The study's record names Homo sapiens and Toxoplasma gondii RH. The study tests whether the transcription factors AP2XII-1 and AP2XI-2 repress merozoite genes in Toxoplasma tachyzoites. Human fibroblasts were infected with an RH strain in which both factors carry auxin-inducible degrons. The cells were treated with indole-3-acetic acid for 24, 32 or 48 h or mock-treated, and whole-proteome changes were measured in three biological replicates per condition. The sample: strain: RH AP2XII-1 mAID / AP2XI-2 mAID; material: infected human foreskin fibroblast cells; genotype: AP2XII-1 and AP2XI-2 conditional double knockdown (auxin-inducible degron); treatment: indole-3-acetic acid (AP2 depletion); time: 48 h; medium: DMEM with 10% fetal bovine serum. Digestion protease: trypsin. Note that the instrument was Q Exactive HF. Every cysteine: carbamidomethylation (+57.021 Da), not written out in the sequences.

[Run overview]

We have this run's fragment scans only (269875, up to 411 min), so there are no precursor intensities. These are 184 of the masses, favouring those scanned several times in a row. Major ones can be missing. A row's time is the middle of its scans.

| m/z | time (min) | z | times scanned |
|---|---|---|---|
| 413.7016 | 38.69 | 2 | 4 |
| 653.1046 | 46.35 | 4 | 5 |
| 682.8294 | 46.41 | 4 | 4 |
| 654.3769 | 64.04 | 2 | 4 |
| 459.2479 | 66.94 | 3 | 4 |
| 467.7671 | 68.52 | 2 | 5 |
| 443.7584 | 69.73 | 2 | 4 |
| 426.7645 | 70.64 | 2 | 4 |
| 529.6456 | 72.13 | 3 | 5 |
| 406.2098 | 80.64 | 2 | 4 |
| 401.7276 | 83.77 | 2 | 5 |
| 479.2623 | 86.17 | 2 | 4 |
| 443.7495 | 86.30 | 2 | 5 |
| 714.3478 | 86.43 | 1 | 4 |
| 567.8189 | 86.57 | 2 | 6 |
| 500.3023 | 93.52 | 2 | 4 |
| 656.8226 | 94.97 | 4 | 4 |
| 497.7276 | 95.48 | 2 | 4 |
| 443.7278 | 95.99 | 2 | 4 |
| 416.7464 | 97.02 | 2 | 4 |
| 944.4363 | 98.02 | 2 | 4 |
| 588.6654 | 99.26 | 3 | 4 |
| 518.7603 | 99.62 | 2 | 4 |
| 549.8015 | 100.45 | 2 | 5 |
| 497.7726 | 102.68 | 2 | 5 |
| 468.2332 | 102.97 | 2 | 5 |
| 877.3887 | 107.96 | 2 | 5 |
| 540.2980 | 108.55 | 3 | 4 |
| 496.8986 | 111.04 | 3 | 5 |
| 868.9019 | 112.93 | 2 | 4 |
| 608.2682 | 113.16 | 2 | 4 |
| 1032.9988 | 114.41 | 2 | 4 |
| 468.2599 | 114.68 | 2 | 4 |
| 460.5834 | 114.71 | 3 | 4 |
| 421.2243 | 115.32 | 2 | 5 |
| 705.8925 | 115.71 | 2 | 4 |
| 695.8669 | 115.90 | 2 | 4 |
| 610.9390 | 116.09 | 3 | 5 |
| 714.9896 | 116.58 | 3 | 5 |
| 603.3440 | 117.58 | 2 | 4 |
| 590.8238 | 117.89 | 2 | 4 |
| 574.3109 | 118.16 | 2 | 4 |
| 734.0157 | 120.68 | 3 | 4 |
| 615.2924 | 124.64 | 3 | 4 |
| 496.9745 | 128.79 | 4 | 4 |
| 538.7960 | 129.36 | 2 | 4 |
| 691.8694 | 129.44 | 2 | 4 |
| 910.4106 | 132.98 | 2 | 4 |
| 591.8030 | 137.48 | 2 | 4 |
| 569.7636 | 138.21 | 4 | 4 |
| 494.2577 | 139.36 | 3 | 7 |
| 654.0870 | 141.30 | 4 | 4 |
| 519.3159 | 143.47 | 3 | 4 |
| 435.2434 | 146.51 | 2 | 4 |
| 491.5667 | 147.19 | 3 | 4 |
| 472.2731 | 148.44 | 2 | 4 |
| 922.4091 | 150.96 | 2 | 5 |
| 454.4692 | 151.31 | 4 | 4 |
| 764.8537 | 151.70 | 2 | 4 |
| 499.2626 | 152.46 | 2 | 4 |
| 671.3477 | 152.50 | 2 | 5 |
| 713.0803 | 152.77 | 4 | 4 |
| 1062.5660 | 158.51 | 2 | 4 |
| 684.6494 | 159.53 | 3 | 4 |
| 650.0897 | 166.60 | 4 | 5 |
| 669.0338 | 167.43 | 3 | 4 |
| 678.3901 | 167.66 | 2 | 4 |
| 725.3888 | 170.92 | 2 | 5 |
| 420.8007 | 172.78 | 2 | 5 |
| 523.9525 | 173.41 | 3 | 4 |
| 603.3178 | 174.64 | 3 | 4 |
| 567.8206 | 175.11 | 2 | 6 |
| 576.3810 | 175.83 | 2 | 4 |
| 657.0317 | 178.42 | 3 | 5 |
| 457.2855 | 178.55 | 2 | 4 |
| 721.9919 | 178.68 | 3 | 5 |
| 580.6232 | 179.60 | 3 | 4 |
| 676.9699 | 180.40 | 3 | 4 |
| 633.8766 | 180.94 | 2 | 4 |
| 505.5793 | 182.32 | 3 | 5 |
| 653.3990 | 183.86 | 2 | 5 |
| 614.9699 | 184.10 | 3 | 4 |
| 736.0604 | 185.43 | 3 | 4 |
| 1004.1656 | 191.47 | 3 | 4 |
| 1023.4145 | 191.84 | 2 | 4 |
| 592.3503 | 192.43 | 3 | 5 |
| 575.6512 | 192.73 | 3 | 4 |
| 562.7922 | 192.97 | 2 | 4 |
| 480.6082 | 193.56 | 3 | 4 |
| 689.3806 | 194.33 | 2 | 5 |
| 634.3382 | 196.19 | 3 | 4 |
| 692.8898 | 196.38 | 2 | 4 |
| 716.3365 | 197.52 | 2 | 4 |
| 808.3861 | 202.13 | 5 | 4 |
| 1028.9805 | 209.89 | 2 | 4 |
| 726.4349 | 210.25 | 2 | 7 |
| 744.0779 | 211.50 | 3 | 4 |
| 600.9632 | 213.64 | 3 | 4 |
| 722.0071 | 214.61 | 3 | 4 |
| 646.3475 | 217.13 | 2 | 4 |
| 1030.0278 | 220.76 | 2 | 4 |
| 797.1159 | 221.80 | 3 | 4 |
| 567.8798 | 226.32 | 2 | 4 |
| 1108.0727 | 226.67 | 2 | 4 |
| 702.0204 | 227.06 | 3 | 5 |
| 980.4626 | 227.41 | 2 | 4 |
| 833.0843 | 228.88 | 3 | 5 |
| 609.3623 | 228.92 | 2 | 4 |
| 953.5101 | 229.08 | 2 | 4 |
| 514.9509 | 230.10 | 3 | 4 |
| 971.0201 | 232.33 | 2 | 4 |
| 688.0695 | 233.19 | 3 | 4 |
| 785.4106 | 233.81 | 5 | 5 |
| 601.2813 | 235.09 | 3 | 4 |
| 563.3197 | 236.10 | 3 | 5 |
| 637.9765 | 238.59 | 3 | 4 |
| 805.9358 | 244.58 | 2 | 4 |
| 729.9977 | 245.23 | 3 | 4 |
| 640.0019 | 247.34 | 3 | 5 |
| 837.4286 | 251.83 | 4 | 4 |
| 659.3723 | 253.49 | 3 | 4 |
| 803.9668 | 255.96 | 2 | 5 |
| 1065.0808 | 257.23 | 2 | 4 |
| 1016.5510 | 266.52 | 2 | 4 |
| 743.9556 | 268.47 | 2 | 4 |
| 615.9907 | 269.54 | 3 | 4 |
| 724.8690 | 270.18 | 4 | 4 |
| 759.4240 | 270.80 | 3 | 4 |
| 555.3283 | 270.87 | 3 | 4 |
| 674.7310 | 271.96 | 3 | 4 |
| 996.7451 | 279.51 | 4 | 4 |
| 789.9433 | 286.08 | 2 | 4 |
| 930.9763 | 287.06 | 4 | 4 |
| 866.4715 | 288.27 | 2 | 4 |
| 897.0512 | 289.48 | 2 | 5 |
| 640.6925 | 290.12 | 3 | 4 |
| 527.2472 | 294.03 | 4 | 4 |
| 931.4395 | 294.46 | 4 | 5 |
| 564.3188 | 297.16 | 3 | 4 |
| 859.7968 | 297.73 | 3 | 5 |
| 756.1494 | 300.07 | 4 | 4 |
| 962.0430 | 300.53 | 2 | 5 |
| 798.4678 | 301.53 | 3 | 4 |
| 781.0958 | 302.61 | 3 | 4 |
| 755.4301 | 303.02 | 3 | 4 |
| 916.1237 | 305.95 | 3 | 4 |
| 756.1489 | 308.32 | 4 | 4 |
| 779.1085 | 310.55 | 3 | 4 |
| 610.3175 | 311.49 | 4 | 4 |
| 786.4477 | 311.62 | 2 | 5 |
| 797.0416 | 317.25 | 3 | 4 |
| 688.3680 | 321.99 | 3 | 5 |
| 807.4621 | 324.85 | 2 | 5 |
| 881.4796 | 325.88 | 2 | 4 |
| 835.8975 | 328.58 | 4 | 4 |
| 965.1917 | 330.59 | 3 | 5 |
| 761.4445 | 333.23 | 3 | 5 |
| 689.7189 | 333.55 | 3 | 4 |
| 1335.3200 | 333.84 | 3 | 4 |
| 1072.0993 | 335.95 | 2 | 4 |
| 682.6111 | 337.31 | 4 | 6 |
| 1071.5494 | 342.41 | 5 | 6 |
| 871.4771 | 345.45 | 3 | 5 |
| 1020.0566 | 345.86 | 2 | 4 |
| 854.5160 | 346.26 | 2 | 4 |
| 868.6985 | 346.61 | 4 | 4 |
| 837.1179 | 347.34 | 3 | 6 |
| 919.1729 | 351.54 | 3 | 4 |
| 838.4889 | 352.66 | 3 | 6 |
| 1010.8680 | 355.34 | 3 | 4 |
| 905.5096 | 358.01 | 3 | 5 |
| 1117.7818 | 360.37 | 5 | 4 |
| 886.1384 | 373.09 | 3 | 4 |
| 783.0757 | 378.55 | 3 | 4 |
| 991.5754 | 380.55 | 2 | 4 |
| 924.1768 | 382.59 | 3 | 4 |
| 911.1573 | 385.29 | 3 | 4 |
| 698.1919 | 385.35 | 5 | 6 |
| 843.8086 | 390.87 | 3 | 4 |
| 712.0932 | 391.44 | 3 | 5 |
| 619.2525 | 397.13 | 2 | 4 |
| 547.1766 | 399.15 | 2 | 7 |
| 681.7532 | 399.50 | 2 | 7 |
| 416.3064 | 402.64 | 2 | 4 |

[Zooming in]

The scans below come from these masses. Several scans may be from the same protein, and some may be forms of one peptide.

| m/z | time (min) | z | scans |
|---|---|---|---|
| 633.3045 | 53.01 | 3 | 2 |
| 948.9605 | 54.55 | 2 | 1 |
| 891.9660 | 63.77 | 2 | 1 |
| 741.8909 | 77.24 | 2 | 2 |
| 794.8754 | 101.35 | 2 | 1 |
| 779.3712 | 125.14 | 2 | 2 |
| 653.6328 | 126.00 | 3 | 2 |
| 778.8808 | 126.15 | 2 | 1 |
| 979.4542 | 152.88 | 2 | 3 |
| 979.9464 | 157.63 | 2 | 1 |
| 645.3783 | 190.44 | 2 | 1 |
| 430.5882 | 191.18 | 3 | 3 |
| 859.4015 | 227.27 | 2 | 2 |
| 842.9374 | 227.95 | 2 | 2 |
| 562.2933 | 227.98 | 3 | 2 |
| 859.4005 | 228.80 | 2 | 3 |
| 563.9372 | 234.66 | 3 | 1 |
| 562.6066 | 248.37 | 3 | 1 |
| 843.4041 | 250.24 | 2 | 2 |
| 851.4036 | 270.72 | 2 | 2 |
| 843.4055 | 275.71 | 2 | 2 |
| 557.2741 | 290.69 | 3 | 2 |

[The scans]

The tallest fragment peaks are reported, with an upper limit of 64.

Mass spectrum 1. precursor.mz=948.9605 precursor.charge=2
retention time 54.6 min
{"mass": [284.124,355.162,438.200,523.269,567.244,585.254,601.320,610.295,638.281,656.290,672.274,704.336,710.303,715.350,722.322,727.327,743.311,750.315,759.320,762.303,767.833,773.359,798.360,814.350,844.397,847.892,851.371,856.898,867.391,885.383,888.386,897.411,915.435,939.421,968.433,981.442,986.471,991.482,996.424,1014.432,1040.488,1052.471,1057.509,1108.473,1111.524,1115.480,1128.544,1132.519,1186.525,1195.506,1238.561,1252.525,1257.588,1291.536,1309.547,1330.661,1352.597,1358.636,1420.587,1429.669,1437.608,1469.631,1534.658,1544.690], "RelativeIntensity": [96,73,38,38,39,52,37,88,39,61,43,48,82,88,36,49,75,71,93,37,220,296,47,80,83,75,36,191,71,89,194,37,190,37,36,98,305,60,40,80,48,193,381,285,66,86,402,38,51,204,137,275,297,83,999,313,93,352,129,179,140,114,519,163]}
Match: LAPADATEAAAAENHGYPK
Probability correct: 0.99
Interpreted peaks: 284.124 internal-PAD; 355.162 internal-APAD; 585.254 internal-PADATE; 715.350 y6; 844.397 y7; 847.892 y17-18^2; 856.898 y17^2; 867.391 b18-17^2; 915.435 y8; 986.471 y9; 1040.488 y10-17; 1057.509 y10; 1111.524 y11-17; 1128.544 y11; 1257.588 y12; 1358.636 y13; 1429.669 y14; 1544.690 y15

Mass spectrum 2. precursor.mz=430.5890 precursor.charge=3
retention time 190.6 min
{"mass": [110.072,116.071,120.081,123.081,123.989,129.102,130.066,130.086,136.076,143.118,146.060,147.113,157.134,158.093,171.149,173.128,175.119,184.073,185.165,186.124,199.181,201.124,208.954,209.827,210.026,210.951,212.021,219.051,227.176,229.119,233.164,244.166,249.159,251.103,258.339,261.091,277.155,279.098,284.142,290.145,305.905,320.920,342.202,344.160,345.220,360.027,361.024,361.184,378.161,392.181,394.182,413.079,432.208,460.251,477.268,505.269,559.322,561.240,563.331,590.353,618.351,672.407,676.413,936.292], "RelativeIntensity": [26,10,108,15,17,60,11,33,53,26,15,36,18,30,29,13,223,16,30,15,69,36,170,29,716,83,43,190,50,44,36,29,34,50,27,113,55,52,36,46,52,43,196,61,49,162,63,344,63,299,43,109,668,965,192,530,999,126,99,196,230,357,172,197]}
Match: ILDYIIVVADR
Probability correct: 0.99
Interpreted peaks: 136.076 immonium Y; 158.093 y1-17; 175.119 y1; 199.181 a2; 201.124 internal-LD-28; 227.176 b2; 229.119 internal-LD; 249.159 internal-YI-28; 251.103 internal-DY-28; 277.155 internal-YI; 279.098 internal-DY; 290.145 y2; 342.202 b3; 344.160 y3-17; 361.184 y3; 392.181 internal-LDY; 460.251 y4; 505.269 b4; 559.322 y5; 590.353 a5; 618.351 b5; 672.407 y6

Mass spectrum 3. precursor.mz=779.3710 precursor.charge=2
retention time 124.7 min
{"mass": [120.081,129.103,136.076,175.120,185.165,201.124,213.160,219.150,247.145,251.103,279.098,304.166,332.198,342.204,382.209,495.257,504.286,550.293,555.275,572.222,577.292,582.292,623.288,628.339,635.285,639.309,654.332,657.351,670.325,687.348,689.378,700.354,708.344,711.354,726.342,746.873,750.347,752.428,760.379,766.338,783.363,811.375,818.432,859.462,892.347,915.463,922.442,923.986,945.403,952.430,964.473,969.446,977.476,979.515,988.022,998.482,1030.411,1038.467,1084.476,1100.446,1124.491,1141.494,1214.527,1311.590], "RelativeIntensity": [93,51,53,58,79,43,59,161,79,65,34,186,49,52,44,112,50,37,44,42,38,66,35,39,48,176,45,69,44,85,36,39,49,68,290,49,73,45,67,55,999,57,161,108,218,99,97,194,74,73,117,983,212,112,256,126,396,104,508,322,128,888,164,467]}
Match: FVGLGN(+0.98)WGSGSYGQK
Probability correct: 0.99
Interpreted peaks: 120.081 immonium F; 129.103 y1-18; 136.076 immonium Y; 219.150 a2; 247.145 b2; 251.103 internal-SY; 304.166 b3; 332.198 y3; 495.257 y4; 582.292 y5; 639.309 y6; 726.342 y7; 766.338 y8-17; 783.363 y8; 952.430 y9-17; 969.446 y9; 1084.476 y10; 1141.494 y11; 1311.590 y13

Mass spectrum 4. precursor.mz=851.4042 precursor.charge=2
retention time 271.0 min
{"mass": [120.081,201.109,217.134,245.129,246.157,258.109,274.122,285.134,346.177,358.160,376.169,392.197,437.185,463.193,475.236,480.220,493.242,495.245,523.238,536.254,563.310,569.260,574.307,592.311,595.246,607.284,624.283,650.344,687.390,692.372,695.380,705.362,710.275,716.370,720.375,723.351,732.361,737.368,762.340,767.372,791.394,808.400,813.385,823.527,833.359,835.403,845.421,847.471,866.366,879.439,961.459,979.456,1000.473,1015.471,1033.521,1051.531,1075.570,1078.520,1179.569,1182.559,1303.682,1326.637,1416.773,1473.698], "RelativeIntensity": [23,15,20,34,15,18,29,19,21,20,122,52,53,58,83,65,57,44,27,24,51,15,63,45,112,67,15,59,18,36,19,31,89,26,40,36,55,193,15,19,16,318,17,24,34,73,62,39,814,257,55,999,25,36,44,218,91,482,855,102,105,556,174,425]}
Match: MPFFTVLGVDDW(+31.99)SR
Probability correct: 0.90
Interpreted peaks: 120.081 immonium F; 201.109 a2; 245.129 y2-17; 358.160 b3-18; 376.169 b3; 392.197 internal-PFF; 463.193 y3-17; 480.220 y3; 493.242 internal-PFFT; 495.245 a4; 523.238 b4; 592.311 internal-PFFTV; 595.246 y4; 624.283 b5; 710.275 y5; 723.351 b6; 737.368 y12^2; 866.366 y7; 979.456 y8; 1078.520 y9; 1179.569 y10; 1326.637 y11; 1473.698 y12

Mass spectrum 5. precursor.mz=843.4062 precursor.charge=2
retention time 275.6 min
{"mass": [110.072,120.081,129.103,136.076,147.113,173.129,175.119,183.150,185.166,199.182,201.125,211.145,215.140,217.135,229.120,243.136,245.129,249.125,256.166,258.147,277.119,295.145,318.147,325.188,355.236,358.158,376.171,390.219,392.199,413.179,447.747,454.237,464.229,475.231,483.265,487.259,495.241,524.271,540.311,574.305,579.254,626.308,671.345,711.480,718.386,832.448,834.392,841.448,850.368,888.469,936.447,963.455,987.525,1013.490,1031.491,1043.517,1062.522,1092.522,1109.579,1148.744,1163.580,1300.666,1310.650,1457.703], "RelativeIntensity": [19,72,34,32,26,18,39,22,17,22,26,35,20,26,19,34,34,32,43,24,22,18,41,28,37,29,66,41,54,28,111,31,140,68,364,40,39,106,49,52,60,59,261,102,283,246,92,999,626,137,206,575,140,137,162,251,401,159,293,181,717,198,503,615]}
Against scan 4, this peptide measures about 16.00 Da lighter. The peaks in common include that scan's b3. Shifted by that mass: scan 4's y3 to 464.229, y4 to 579.254, y7 to 850.368, y8 to 963.455, y9 to 1062.522.
Match: MPFFTVLGVDDW(+15.99)SR
Probability correct: 0.75
Interpreted peaks: 120.081 immonium F; 173.129 internal-TV-28; 175.119 y1; 201.125 internal-TV; 217.135 internal-PF-28; 245.129 internal-PF; 249.125 internal-FT; 295.145 internal-FF; 358.158 b3-18; 376.171 b3; 392.199 internal-PFF; 464.229 y3; 579.254 y4; 834.392 precursor-18^2; 850.368 y7; 963.455 y8; 1062.522 y9; 1163.580 y10; 1310.650 y11; 1457.703 y12

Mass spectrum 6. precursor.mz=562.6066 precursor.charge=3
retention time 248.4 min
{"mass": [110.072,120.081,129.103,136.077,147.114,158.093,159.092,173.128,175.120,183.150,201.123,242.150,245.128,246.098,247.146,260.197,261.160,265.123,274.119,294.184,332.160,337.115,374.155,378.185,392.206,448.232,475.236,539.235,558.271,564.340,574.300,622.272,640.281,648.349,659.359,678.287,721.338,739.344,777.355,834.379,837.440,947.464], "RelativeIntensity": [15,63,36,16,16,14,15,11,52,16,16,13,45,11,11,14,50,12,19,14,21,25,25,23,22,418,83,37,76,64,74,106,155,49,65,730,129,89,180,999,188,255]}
Match: M(+15.99)PFFTVLGVDDWSR
Probability correct: 0.99
Interpreted peaks: 120.081 immonium F; 158.093 y1-17; 159.092 immonium W; 173.128 internal-TV-28; 175.120 y1; 201.123 internal-TV; 245.128 y2-17; 274.119 internal-WS; 374.155 b3-18; 448.232 y3; 475.236 b4-64; 539.235 b4; 574.300 y10^2; 622.272 b5-18; 640.281 b5; 678.287 y5; 721.338 b6-18; 739.344 b6; 777.355 y6; 834.379 y7; 947.464 y8

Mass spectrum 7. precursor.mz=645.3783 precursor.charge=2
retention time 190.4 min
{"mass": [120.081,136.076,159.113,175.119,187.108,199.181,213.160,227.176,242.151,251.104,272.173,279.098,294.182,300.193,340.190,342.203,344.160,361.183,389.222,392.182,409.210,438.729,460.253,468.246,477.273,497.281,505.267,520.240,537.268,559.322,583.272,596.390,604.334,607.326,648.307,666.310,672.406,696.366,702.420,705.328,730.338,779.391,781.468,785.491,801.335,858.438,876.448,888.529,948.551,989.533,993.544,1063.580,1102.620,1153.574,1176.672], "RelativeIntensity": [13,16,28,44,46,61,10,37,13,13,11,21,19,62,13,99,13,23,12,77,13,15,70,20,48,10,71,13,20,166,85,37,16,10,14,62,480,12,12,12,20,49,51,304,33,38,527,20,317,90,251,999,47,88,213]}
The same neutral mass as scan 2, at another charge and at about the same time. The peaks in common include scan 2's b2, b3, b4, y1, y3, y4, y5 and y6.
Match: ILDYIIVVADR
Probability correct: 0.99
Interpreted peaks: 136.076 immonium Y; 175.119 y1; 199.181 a2; 213.160 internal-IV; 227.176 b2; 251.104 internal-DY-28; 279.098 internal-DY; 342.203 b3; 344.160 y3-17; 361.183 y3; 392.182 internal-LDY; 460.253 y4; 477.273 a4; 505.267 b4; 559.322 y5; 672.406 y6; 785.491 y7; 948.551 y8; 1063.580 y9; 1176.672 y10
Likely also present: SVLLPLEQDFK, charge 2, m/z 644.86; its peaks: 187.108 b2; 294.182 y2; 300.193 b3; 409.210 y3; 537.268 y4; 666.310 y5; 779.391 y6; 876.448 y7; 989.533 y8; 1102.620 y9

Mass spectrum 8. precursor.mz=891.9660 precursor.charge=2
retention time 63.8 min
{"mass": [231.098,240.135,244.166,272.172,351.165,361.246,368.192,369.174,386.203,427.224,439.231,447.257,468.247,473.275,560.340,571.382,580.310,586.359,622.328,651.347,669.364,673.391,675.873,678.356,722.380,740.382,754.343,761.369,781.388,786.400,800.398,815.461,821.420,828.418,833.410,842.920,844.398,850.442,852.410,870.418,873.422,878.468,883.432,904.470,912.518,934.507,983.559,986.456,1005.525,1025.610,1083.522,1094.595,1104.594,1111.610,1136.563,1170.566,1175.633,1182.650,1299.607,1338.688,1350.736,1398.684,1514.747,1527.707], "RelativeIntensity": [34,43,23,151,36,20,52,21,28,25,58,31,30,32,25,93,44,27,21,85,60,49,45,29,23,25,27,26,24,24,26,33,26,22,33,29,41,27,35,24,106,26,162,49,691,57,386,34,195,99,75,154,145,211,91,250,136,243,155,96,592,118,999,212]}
Match: TELTYAVTSEQIKDGK
Probability correct: 0.90
Interpreted peaks: 231.098 b2; 427.224 b4-18; 447.257 y4; 560.340 y5; 781.388 b14-18^2; 904.470 y8; 1005.525 y9; 1104.594 y10; 1175.633 y11; 1338.688 y12
Likely also present: ALSCPAAQAPAASLGTAPK, charge 2, m/z 891.47; its peaks: 244.166 y2; 473.275 y5; 586.359 y6; 673.391 y7; 815.461 y9; 870.418 b9; 912.518 y10; 983.559 y11; 1111.610 y12; 1182.650 y13; 1350.736 y15

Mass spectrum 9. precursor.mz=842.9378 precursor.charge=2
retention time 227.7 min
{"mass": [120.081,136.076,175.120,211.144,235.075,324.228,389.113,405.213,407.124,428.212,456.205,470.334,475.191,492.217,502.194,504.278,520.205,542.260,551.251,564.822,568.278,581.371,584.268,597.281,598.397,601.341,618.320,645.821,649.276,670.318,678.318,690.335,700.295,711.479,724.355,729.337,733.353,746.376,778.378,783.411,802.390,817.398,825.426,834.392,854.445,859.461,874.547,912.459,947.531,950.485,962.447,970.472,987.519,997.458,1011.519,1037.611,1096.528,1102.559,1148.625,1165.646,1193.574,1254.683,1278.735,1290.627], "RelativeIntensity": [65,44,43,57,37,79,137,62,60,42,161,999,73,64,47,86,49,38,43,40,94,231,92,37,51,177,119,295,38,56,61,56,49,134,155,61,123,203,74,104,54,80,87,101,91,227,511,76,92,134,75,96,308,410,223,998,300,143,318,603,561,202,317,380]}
Match: GDSM(+15.99)LQYYLQPLLK
Probability correct: 0.99
Interpreted peaks: 136.076 immonium Y; 211.144 internal-PL; 235.075 internal-SM(+15.99); 324.228 internal-PLL; 389.113 b4-18; 405.213 internal-LQY; 407.124 b4; 470.334 y4; 492.217 a5; 502.194 b5-18; 520.205 b5; 568.278 internal-LQYY; 581.371 y5-17; 584.268 b6-64; 598.397 y5; 711.479 y6; 874.547 y7; 1037.611 y8; 1148.625 y9-17; 1165.646 y9; 1278.735 y10

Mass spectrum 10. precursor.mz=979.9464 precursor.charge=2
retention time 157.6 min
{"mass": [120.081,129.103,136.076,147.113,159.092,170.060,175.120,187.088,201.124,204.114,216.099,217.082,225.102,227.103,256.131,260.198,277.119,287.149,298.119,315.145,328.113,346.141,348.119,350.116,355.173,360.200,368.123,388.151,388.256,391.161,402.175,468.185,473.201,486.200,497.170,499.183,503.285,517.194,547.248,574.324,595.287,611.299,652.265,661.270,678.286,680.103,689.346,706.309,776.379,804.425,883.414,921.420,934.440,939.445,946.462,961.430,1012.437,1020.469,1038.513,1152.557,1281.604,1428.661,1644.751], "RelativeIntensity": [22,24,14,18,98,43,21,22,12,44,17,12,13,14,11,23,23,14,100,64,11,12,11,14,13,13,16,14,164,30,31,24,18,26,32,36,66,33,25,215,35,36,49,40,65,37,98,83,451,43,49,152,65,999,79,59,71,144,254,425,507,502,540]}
Match: WQSEFENVYSDAN(+0.98)GALK
Probability correct: 0.99
Interpreted peaks: 120.081 immonium F; 129.103 y1-18; 136.076 immonium Y; 147.113 y1; 159.092 immonium W; 216.099 internal-QS; 217.082 internal-SE; 260.198 y2; 277.119 internal-EF; 287.149 a2; 298.119 b2-17; 315.145 b2; 388.256 y4; 391.161 internal-FEN; 402.175 b3; 503.285 y5; 574.324 y6; 661.270 b5-17; 678.286 b5; 689.346 y7; 706.309 y13-17^2; 776.379 y8; 921.420 y9-18; 939.445 y9; 1038.513 y10; 1152.557 y11; 1281.604 y12; 1428.661 y13; 1644.751 y15

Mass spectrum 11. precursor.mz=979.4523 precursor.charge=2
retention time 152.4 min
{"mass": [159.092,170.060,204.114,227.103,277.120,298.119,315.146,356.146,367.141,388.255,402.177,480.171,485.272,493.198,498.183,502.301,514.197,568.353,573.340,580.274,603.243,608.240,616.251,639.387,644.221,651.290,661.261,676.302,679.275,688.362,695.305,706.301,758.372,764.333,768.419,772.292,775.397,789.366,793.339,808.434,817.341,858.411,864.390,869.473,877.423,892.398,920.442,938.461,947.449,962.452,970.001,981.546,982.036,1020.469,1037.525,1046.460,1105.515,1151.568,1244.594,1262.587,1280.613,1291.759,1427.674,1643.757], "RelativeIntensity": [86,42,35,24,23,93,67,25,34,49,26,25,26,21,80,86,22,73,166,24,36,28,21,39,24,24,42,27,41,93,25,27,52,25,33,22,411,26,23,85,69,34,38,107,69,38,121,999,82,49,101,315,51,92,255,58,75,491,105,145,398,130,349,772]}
Against scan 10, the neutral mass is about 0.99 Da lighter. Shared peaks include scan 10's b2, b3 and y4. Shifted by that mass: that scan's y5 to 502.301, y6 to 573.340, y7 to 688.362, y8 to 775.397, y9 to 938.461.
Match: WQSEFENVYSDANGALK
Probability correct: 0.99
Interpreted peaks: 159.092 immonium W; 277.120 internal-EF; 298.119 b2-17; 315.146 b2; 388.255 y4; 402.177 b3; 485.272 y5-17; 502.301 y5; 514.197 b4-17; 573.340 y6; 661.261 b5-17; 688.362 y7; 758.372 y8-17; 775.397 y8; 920.442 y9-18; 938.461 y9; 1037.525 y10; 1151.568 y11; 1262.587 y12-18; 1280.613 y12; 1427.674 y13; 1643.757 y15

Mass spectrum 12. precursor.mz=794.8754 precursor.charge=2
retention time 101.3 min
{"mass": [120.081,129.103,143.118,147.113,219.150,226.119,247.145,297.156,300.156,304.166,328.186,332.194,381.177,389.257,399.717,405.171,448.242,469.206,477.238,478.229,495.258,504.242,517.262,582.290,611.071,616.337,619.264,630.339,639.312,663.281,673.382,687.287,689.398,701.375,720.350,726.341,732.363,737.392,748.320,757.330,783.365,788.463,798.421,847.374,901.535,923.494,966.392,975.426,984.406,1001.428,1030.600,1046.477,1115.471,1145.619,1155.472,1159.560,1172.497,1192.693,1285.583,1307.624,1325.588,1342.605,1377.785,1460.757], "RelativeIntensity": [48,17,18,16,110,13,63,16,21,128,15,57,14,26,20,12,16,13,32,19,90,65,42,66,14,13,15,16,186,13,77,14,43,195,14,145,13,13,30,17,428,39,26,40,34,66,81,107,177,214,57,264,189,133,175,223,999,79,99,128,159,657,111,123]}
Against scan 3, this peptide measures about 31.01 Da heavier. The peaks in common include scan 3's b2, b3, y3, y4, y5, y6, y7 and y8. Shifted by that mass: that scan's y10 to 1115.471, y11 to 1172.497, y13 to 1342.605.
Match: FVGLGNW(+31.99)GSGSYGQK
Probability correct: 0.90
Interpreted peaks: 120.081 immonium F; 129.103 y1-18; 147.113 y1; 219.150 a2; 247.145 b2; 304.166 b3; 332.194 y3; 478.229 y4-17; 495.258 y4; 582.290 y5; 639.312 y6; 726.341 y7; 783.365 y8; 984.406 y9-17; 1001.428 y9; 1115.471 y10; 1155.472 y11-17; 1172.497 y11; 1285.583 y12; 1325.588 y13-17; 1342.605 y13

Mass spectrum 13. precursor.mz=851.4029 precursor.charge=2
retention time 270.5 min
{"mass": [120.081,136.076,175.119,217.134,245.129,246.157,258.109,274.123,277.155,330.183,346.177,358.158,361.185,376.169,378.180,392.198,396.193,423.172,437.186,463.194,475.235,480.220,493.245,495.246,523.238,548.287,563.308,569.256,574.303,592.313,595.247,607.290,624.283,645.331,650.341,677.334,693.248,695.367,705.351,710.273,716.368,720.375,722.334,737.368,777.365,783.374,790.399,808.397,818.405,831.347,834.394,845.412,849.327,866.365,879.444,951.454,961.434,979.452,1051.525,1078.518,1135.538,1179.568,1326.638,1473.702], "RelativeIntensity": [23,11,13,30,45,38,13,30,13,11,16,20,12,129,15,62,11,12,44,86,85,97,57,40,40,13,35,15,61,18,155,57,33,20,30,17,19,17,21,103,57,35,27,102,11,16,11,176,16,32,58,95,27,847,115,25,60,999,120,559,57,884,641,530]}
Same precursor as scan 4. Shared peaks include that scan's y4, y5, y7, y8, y9, y10, y11 and y12.
Match: MPFFTVLGVDDW(+31.99)SR
Probability correct: 0.90
Interpreted peaks: 120.081 immonium F; 175.119 y1; 217.134 internal-PF-28; 245.129 internal-PF; 358.158 b3-18; 376.169 b3; 378.180 internal-FFT-18; 392.198 internal-PFF; 396.193 internal-FFT; 463.194 y3-17; 480.220 y3; 493.245 internal-PFFT; 495.246 a4; 523.238 b4; 592.313 internal-PFFTV; 595.247 y4; 624.283 b5; 693.248 y5-17; 705.351 b6-18; 710.273 y5; 777.365 y13-17^2; 866.365 y7; 961.434 y8-18; 979.452 y8; 1078.518 y9; 1179.568 y10; 1326.638 y11; 1473.702 y12

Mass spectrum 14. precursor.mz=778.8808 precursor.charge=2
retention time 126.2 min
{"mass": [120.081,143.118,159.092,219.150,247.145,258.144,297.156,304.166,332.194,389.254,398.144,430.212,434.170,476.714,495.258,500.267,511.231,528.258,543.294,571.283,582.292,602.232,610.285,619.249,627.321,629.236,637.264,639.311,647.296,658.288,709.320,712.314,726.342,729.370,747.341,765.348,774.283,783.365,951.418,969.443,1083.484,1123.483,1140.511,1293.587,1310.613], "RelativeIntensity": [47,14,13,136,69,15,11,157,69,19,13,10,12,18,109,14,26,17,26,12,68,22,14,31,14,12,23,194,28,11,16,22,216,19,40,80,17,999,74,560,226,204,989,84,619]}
Against scan 3, this peptide measures about 0.98 Da lighter. The peaks in common include that scan's b3, y3, y4, y5, y6, y7, y8 and y9. Shifted by that mass: scan 3's y10 to 1083.484, y11 to 1140.511, y13 to 1310.613.
Match: FVGLGNWGSGSYGQK
Probability correct: 0.99
Interpreted peaks: 120.081 immonium F; 159.092 immonium W; 219.150 a2; 247.145 b2; 258.144 y2-17; 304.166 b3; 332.194 y3; 476.714 y9-17^2; 495.258 y4; 571.283 b6-17; 582.292 y5; 639.311 y6; 647.296 y13-17^2; 709.320 y7-17; 726.342 y7; 765.348 y8-18; 783.365 y8; 969.443 y9; 1083.484 y10; 1123.483 y11-17; 1140.511 y11; 1293.587 y13-17; 1310.613 y13

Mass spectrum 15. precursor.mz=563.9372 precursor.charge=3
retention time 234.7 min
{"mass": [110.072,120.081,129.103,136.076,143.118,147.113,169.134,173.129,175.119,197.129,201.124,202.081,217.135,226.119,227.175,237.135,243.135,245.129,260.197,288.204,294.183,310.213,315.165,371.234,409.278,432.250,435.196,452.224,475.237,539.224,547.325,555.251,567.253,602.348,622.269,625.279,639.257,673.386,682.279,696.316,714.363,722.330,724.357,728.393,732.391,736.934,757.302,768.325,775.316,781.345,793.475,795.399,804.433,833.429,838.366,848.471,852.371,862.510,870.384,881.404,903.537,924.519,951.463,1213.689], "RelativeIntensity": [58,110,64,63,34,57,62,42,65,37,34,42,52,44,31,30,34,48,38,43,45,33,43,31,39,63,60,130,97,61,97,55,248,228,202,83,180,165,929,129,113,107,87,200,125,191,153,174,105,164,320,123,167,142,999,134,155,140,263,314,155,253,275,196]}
Against scan 6, this peptide measures about 3.99 Da heavier. Shared peaks include that scan's b4 and y1. Moved by the same mass: scan 6's y3 to 452.224, y5 to 682.279, y6 to 781.345, y7 to 838.366, y8 to 951.463.
Match: M(+15.99)PFFTVLGVDDW(+3.99)SR
Probability correct: 0.85
Interpreted peaks: 120.081 immonium F; 175.119 y1; 435.196 y3-17; 452.224 y3; 475.237 b4-64; 539.224 b4; 567.253 y4; 622.269 b5-18; 682.279 y5; 781.345 y6; 838.366 y7; 951.463 y8

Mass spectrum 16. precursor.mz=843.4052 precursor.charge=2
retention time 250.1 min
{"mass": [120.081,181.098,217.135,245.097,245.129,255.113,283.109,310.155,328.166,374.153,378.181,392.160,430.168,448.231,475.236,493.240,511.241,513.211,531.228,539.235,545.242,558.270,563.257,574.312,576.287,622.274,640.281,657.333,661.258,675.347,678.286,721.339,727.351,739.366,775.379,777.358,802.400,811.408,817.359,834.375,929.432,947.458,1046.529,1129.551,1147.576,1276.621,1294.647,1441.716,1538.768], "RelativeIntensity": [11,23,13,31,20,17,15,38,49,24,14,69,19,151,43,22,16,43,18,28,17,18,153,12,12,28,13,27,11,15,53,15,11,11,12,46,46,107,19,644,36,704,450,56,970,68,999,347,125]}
The same neutral mass as scan 6, at another charge, but 2 min later. The peaks in common include scan 6's b4, b5, y3, y5, y6, y7 and y8.
Match: M(+15.99)PFFTVLGVDDWSR
Probability correct: 0.99
Interpreted peaks: 120.081 immonium F; 181.098 b2-64; 217.135 internal-PF-28; 245.097 b2; 245.129 internal-PF; 328.166 b3-64; 374.153 b3-18; 392.160 b3; 448.231 y3; 475.236 b4-64; 511.241 a4; 539.235 b4; 545.242 y4-18; 563.257 y4; 576.287 b5-64; 622.274 b5-18; 640.281 b5; 661.258 y5-17; 675.347 b6-64; 678.286 y5; 721.339 b6-18; 777.358 y6; 811.408 precursor-64^2; 834.375 y7; 947.458 y8; 1046.529 y9; 1147.576 y10; 1294.647 y11; 1441.716 y12; 1538.768 y13

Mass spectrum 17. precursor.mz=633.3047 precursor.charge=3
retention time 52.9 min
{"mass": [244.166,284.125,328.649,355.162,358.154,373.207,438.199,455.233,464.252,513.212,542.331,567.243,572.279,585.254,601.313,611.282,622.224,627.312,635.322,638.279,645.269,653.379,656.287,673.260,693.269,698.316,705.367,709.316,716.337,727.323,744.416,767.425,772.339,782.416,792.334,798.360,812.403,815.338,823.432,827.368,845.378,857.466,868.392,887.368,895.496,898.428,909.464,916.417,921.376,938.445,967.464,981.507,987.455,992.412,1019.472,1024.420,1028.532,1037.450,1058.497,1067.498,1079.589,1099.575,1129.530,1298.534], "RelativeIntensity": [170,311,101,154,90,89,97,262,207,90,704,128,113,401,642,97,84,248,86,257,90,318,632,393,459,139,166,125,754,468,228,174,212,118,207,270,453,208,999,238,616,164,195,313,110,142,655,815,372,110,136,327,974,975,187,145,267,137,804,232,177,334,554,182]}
Relative to scan 1, the neutral mass is about 0.99 Da heavier. Moved by the same mass: that scan's y6 to 716.337, y7 to 845.378, y8 to 916.417, y9 to 987.455, y10 to 1058.497.
Match: LAPADATEAAAAEN(+0.98)HGYPK
Probability correct: 0.99
Interpreted peaks: 244.166 y2; 284.125 internal-PAD; 355.162 internal-APAD; 358.154 internal-HGY; 464.252 y4; 585.254 internal-PADATE; 601.313 y5; 709.316 b15-17^2; 716.337 y6; 827.368 y7-18; 845.378 y7; 916.417 y8; 987.455 y9; 1058.497 y10; 1129.530 y11

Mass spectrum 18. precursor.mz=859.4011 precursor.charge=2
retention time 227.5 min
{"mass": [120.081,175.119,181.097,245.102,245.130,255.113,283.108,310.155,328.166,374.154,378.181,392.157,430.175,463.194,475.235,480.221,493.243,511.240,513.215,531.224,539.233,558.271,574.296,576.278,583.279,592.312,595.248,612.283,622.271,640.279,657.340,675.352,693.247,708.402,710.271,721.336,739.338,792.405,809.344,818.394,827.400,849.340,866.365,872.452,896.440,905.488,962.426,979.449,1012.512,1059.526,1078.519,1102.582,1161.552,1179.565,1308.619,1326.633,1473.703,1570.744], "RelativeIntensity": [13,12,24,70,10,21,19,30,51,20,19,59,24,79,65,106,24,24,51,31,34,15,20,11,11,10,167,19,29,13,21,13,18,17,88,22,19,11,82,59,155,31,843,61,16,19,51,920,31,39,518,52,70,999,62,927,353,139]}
Relative to scan 4, this peptide measures about 15.99 Da heavier. The peaks in common include scan 4's y4, y5, y7, y8, y9, y10, y11 and y12. Moved by the same mass: scan 4's b4 to 539.233, b5 to 640.279.
Match: M(+15.99)PFFTVLGVDDW(+31.99)SR
Probability correct: 0.90
Interpreted peaks: 120.081 immonium F; 175.119 y1; 181.097 b2-64; 245.130 internal-PF; 328.166 b3-64; 374.154 b3-18; 463.194 y3-17; 475.235 b4-64; 480.221 y3; 493.243 internal-PFFT; 511.240 a4; 539.233 b4; 576.278 b5-64; 592.312 internal-PFFTV; 595.248 y4; 612.283 a5; 622.271 b5-18; 640.279 b5; 675.352 b6-64; 693.247 y5-17; 710.271 y5; 721.336 b6-18; 809.344 y6; 827.400 precursor-64^2; 849.340 y7-17; 866.365 y7; 962.426 y8-17; 979.449 y8; 1078.519 y9; 1161.552 y10-18; 1179.565 y10; 1308.619 y11-18; 1326.633 y11; 1473.703 y12; 1570.744 y13

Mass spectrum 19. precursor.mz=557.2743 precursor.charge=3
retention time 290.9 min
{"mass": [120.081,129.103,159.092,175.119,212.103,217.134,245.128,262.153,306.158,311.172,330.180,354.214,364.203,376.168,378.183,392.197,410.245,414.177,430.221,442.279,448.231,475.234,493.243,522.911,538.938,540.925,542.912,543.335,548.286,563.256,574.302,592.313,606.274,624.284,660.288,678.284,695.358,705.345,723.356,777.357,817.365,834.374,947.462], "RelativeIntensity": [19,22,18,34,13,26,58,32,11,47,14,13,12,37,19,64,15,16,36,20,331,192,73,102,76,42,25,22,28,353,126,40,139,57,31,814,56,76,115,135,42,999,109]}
Against scan 16, the neutral mass is about 15.99 Da lighter. Recurring here: that scan's y3, y4, y5, y6, y7 and y8. Shifted by that mass: that scan's b3 to 376.168, b5 to 624.284.
Match: MPFFTVLGVDDWSR
Probability correct: 0.99
Interpreted peaks: 120.081 immonium F; 159.092 immonium W; 175.119 y1; 245.128 y2-17; 262.153 y2; 376.168 b3; 392.197 internal-PFF; 430.221 y3-18; 448.231 y3; 493.243 internal-PFFT; 563.256 y4; 574.302 y10^2; 592.313 internal-PFFTV; 606.274 b5-18; 624.284 b5; 678.284 y5; 695.358 a6; 705.345 b6-18; 723.356 b6; 777.357 y6; 834.374 y7; 947.462 y8

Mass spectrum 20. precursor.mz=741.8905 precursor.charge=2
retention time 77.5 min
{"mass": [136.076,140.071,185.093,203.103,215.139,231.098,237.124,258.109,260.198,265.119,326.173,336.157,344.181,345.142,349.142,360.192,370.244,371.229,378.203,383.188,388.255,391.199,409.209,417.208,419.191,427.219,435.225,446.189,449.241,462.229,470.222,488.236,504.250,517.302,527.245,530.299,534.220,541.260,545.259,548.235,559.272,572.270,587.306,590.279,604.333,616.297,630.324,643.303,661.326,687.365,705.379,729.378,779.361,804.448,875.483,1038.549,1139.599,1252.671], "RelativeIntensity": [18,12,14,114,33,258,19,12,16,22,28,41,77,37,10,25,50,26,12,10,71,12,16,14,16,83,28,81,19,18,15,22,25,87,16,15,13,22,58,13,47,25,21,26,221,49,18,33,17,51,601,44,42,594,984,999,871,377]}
Relative to scan 8, this peptide measures about 300.15 Da lighter. The peaks in common include scan 8's b2. Moved by the same mass: scan 8's y8 to 604.333 (y5 here), y9 to 705.379 (y6 here), y10 to 804.448 (y7 here), y11 to 875.483 (y8 here), y12 to 1038.549 (y9 here).
Match: TELTYAVTSEQIK
Probability correct: 0.99
Interpreted peaks: 136.076 immonium Y; 203.103 a2; 215.139 internal-LT; 231.098 b2; 237.124 internal-TY-28; 258.109 internal-EQ; 260.198 y2; 265.119 internal-TY; 326.173 b3-18; 336.157 internal-TYA; 344.181 b3; 345.142 internal-SEQ; 360.192 internal-LTY-18; 370.244 y3-18; 371.229 y3-17; 378.203 internal-LTY; 388.255 y3; 427.219 b4-18; 435.225 internal-TYAV; 446.189 internal-TSEQ; 449.241 internal-LTYA; 517.302 y4; 587.306 y5-17; 590.279 b5-18; 604.333 y5; 661.326 b6-18; 687.365 y6-18; 705.379 y6; 804.448 y7; 875.483 y8; 1038.549 y9; 1139.599 y10; 1252.671 y11

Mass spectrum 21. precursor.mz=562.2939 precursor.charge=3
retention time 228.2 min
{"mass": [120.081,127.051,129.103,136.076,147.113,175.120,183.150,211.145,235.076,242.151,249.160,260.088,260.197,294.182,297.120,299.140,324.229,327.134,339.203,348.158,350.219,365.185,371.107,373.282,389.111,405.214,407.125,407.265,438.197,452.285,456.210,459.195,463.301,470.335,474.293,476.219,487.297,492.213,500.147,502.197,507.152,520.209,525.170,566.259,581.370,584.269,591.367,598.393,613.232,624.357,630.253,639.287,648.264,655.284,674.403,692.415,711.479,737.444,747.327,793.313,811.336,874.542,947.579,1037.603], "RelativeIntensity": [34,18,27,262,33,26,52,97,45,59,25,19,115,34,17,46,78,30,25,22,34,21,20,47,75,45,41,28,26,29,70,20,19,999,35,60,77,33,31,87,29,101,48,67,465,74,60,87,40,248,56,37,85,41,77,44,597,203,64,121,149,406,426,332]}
The same neutral mass as scan 9, in a different charge state. The peaks in common include scan 9's b4, b5, y4, y5, y6, y7 and y8.
Match: GDSM(+15.99)LQYYLQPLLK
Probability correct: 0.99
Interpreted peaks: 129.103 y1-18; 136.076 immonium Y; 147.113 y1; 183.150 internal-PL-28; 211.145 internal-PL; 235.076 internal-SM(+15.99); 242.151 internal-LQ; 260.088 b3; 260.197 y2; 299.140 internal-YY-28; 324.229 internal-PLL; 327.134 internal-YY; 339.203 internal-LQP; 348.158 internal-SM(+15.99)L; 373.282 y3; 389.111 b4-18; 405.214 internal-LQY; 407.125 b4; 452.285 internal-LQPL; 456.210 b5-64; 470.335 y4; 476.219 internal-SM(+15.99)LQ; 492.213 a5; 502.197 b5-18; 520.209 b5; 581.370 y5-17; 584.269 b6-64; 598.393 y5; 630.253 b6-18; 648.264 b6; 711.479 y6; 747.327 b7-64; 793.313 b7-18; 811.336 b7; 874.542 y7; 1037.603 y8

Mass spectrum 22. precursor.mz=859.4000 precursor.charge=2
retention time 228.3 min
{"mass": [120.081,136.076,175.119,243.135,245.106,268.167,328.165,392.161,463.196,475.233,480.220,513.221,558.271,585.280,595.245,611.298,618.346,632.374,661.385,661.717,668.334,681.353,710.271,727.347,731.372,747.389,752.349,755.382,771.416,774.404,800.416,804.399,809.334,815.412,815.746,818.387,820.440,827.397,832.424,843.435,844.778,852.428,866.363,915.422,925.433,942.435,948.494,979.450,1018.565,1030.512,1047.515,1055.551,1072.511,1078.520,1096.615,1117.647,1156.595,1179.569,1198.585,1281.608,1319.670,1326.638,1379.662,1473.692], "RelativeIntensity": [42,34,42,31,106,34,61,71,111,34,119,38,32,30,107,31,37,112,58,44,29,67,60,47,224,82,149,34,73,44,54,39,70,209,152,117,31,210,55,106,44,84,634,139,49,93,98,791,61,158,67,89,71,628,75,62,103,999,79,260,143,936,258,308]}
Same precursor as scan 18. The peaks in common include scan 18's y5, y6, y7, y8, y9, y10, y11 and y12.
Match: M(+15.99)PFFTVLGVDDW(+31.99)SR
Probability correct: 0.85
Interpreted peaks: 120.081 immonium F; 175.119 y1; 328.165 b3-64; 392.161 b3; 463.196 y3-17; 475.233 b4-64; 480.220 y3; 595.245 y4; 710.271 y5; 809.334 y6; 827.397 precursor-64^2; 852.428 b7; 866.363 y7; 979.450 y8; 1078.520 y9; 1179.569 y10; 1326.638 y11; 1473.692 y12

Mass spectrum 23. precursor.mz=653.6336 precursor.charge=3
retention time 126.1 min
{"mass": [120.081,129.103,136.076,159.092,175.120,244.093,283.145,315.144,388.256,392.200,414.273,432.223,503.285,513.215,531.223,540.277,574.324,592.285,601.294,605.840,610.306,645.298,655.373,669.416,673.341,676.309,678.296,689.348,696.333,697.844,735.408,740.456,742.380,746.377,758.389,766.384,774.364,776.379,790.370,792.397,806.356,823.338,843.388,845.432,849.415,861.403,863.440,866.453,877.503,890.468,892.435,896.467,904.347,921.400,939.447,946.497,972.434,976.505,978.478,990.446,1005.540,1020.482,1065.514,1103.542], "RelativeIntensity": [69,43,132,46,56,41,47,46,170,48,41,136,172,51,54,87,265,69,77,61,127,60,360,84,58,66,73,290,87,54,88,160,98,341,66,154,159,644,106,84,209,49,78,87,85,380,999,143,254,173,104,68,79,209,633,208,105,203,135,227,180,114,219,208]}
Same neutral mass as scan 10, in a different charge state, but 32 min earlier. The peaks in common include that scan's b2, b5, y4, y5, y6, y7, y8 and y9.
Match: WQSEFENVYSDAN(+0.98)GALK
Probability correct: 0.99
Interpreted peaks: 120.081 immonium F; 129.103 y1-18; 136.076 immonium Y; 159.092 immonium W; 244.093 internal-AN(+0.98)G; 315.144 b2; 388.256 y4; 503.285 y5; 513.215 b4-18; 531.223 b4; 574.324 y6; 678.296 b5; 689.348 y7; 776.379 y8; 904.347 b7-17; 939.447 y9; 1020.482 y10-18

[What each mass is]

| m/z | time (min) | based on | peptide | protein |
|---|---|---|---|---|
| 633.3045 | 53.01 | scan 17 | LAPADATEAAAAEN(+0.98)HGYPK | acid phosphatase (A0A0F7VDV9) |
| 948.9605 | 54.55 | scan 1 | LAPADATEAAAAENHGYPK | acid phosphatase (A0A0F7VDV9) |
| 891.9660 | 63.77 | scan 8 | TELTYAVTSEQIKDGK | acid phosphatase (A0A0F7VDV9) |
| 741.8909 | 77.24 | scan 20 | TELTYAVTSEQIK | acid phosphatase (A0A0F7VDV9) |
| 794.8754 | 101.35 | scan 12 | FVGLGNW(+31.99)GSGSYGQK | acid phosphatase (A0A0F7VDV9) |
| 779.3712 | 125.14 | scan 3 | FVGLGN(+0.98)WGSGSYGQK | acid phosphatase (A0A0F7VDV9) |
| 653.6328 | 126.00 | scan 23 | WQSEFENVYSDAN(+0.98)GALK | acid phosphatase (A0A0F7VDV9) |
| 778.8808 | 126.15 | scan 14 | FVGLGNWGSGSYGQK | acid phosphatase (A0A0F7VDV9) |
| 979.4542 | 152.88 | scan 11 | WQSEFENVYSDANGALK | acid phosphatase (A0A0F7VDV9) |
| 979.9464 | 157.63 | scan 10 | WQSEFENVYSDAN(+0.98)GALK | acid phosphatase (A0A0F7VDV9) |
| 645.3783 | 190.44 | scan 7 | ILDYIIVVADR | acid phosphatase (A0A0F7VDV9) |
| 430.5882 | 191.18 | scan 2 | ILDYIIVVADR | acid phosphatase (A0A0F7VDV9) |
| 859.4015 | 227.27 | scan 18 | M(+15.99)PFFTVLGVDDW(+31.99)SR | acid phosphatase (A0A0F7VDV9) |
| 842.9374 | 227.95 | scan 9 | GDSM(+15.99)LQYYLQPLLK | acid phosphatase (A0A0F7VDV9) |
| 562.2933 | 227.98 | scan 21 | GDSM(+15.99)LQYYLQPLLK | acid phosphatase (A0A0F7VDV9) |
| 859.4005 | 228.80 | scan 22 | M(+15.99)PFFTVLGVDDW(+31.99)SR | acid phosphatase (A0A0F7VDV9) |
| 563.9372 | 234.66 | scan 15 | M(+15.99)PFFTVLGVDDW(+3.99)SR | acid phosphatase (A0A0F7VDV9) |
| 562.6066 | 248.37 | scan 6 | M(+15.99)PFFTVLGVDDWSR | acid phosphatase (A0A0F7VDV9) |
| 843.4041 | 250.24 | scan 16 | M(+15.99)PFFTVLGVDDWSR | acid phosphatase (A0A0F7VDV9) |
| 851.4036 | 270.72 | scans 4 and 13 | MPFFTVLGVDDW(+31.99)SR | acid phosphatase (A0A0F7VDV9) |
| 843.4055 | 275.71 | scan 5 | MPFFTVLGVDDW(+15.99)SR (uncertain) | acid phosphatase (A0A0F7VDV9), if the peptide is right |
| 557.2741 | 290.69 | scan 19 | MPFFTVLGVDDWSR | acid phosphatase (A0A0F7VDV9) |

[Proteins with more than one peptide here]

- Scans 1, 2, 3, 4, 6, 7, 8, 9, 10, 11, 12, 13, 14, 15, 16, 17, 18, 19, 20, 21, 22 and 23: 8 peptides of acid phosphatase (BN1205_070530, A0A0F7VDV9, Toxoplasma gondii). These scans cover residues 54-68, 105-135, 144-178, 247-257 and 267-280 of its 431 residues. Scan 5 may belong here too.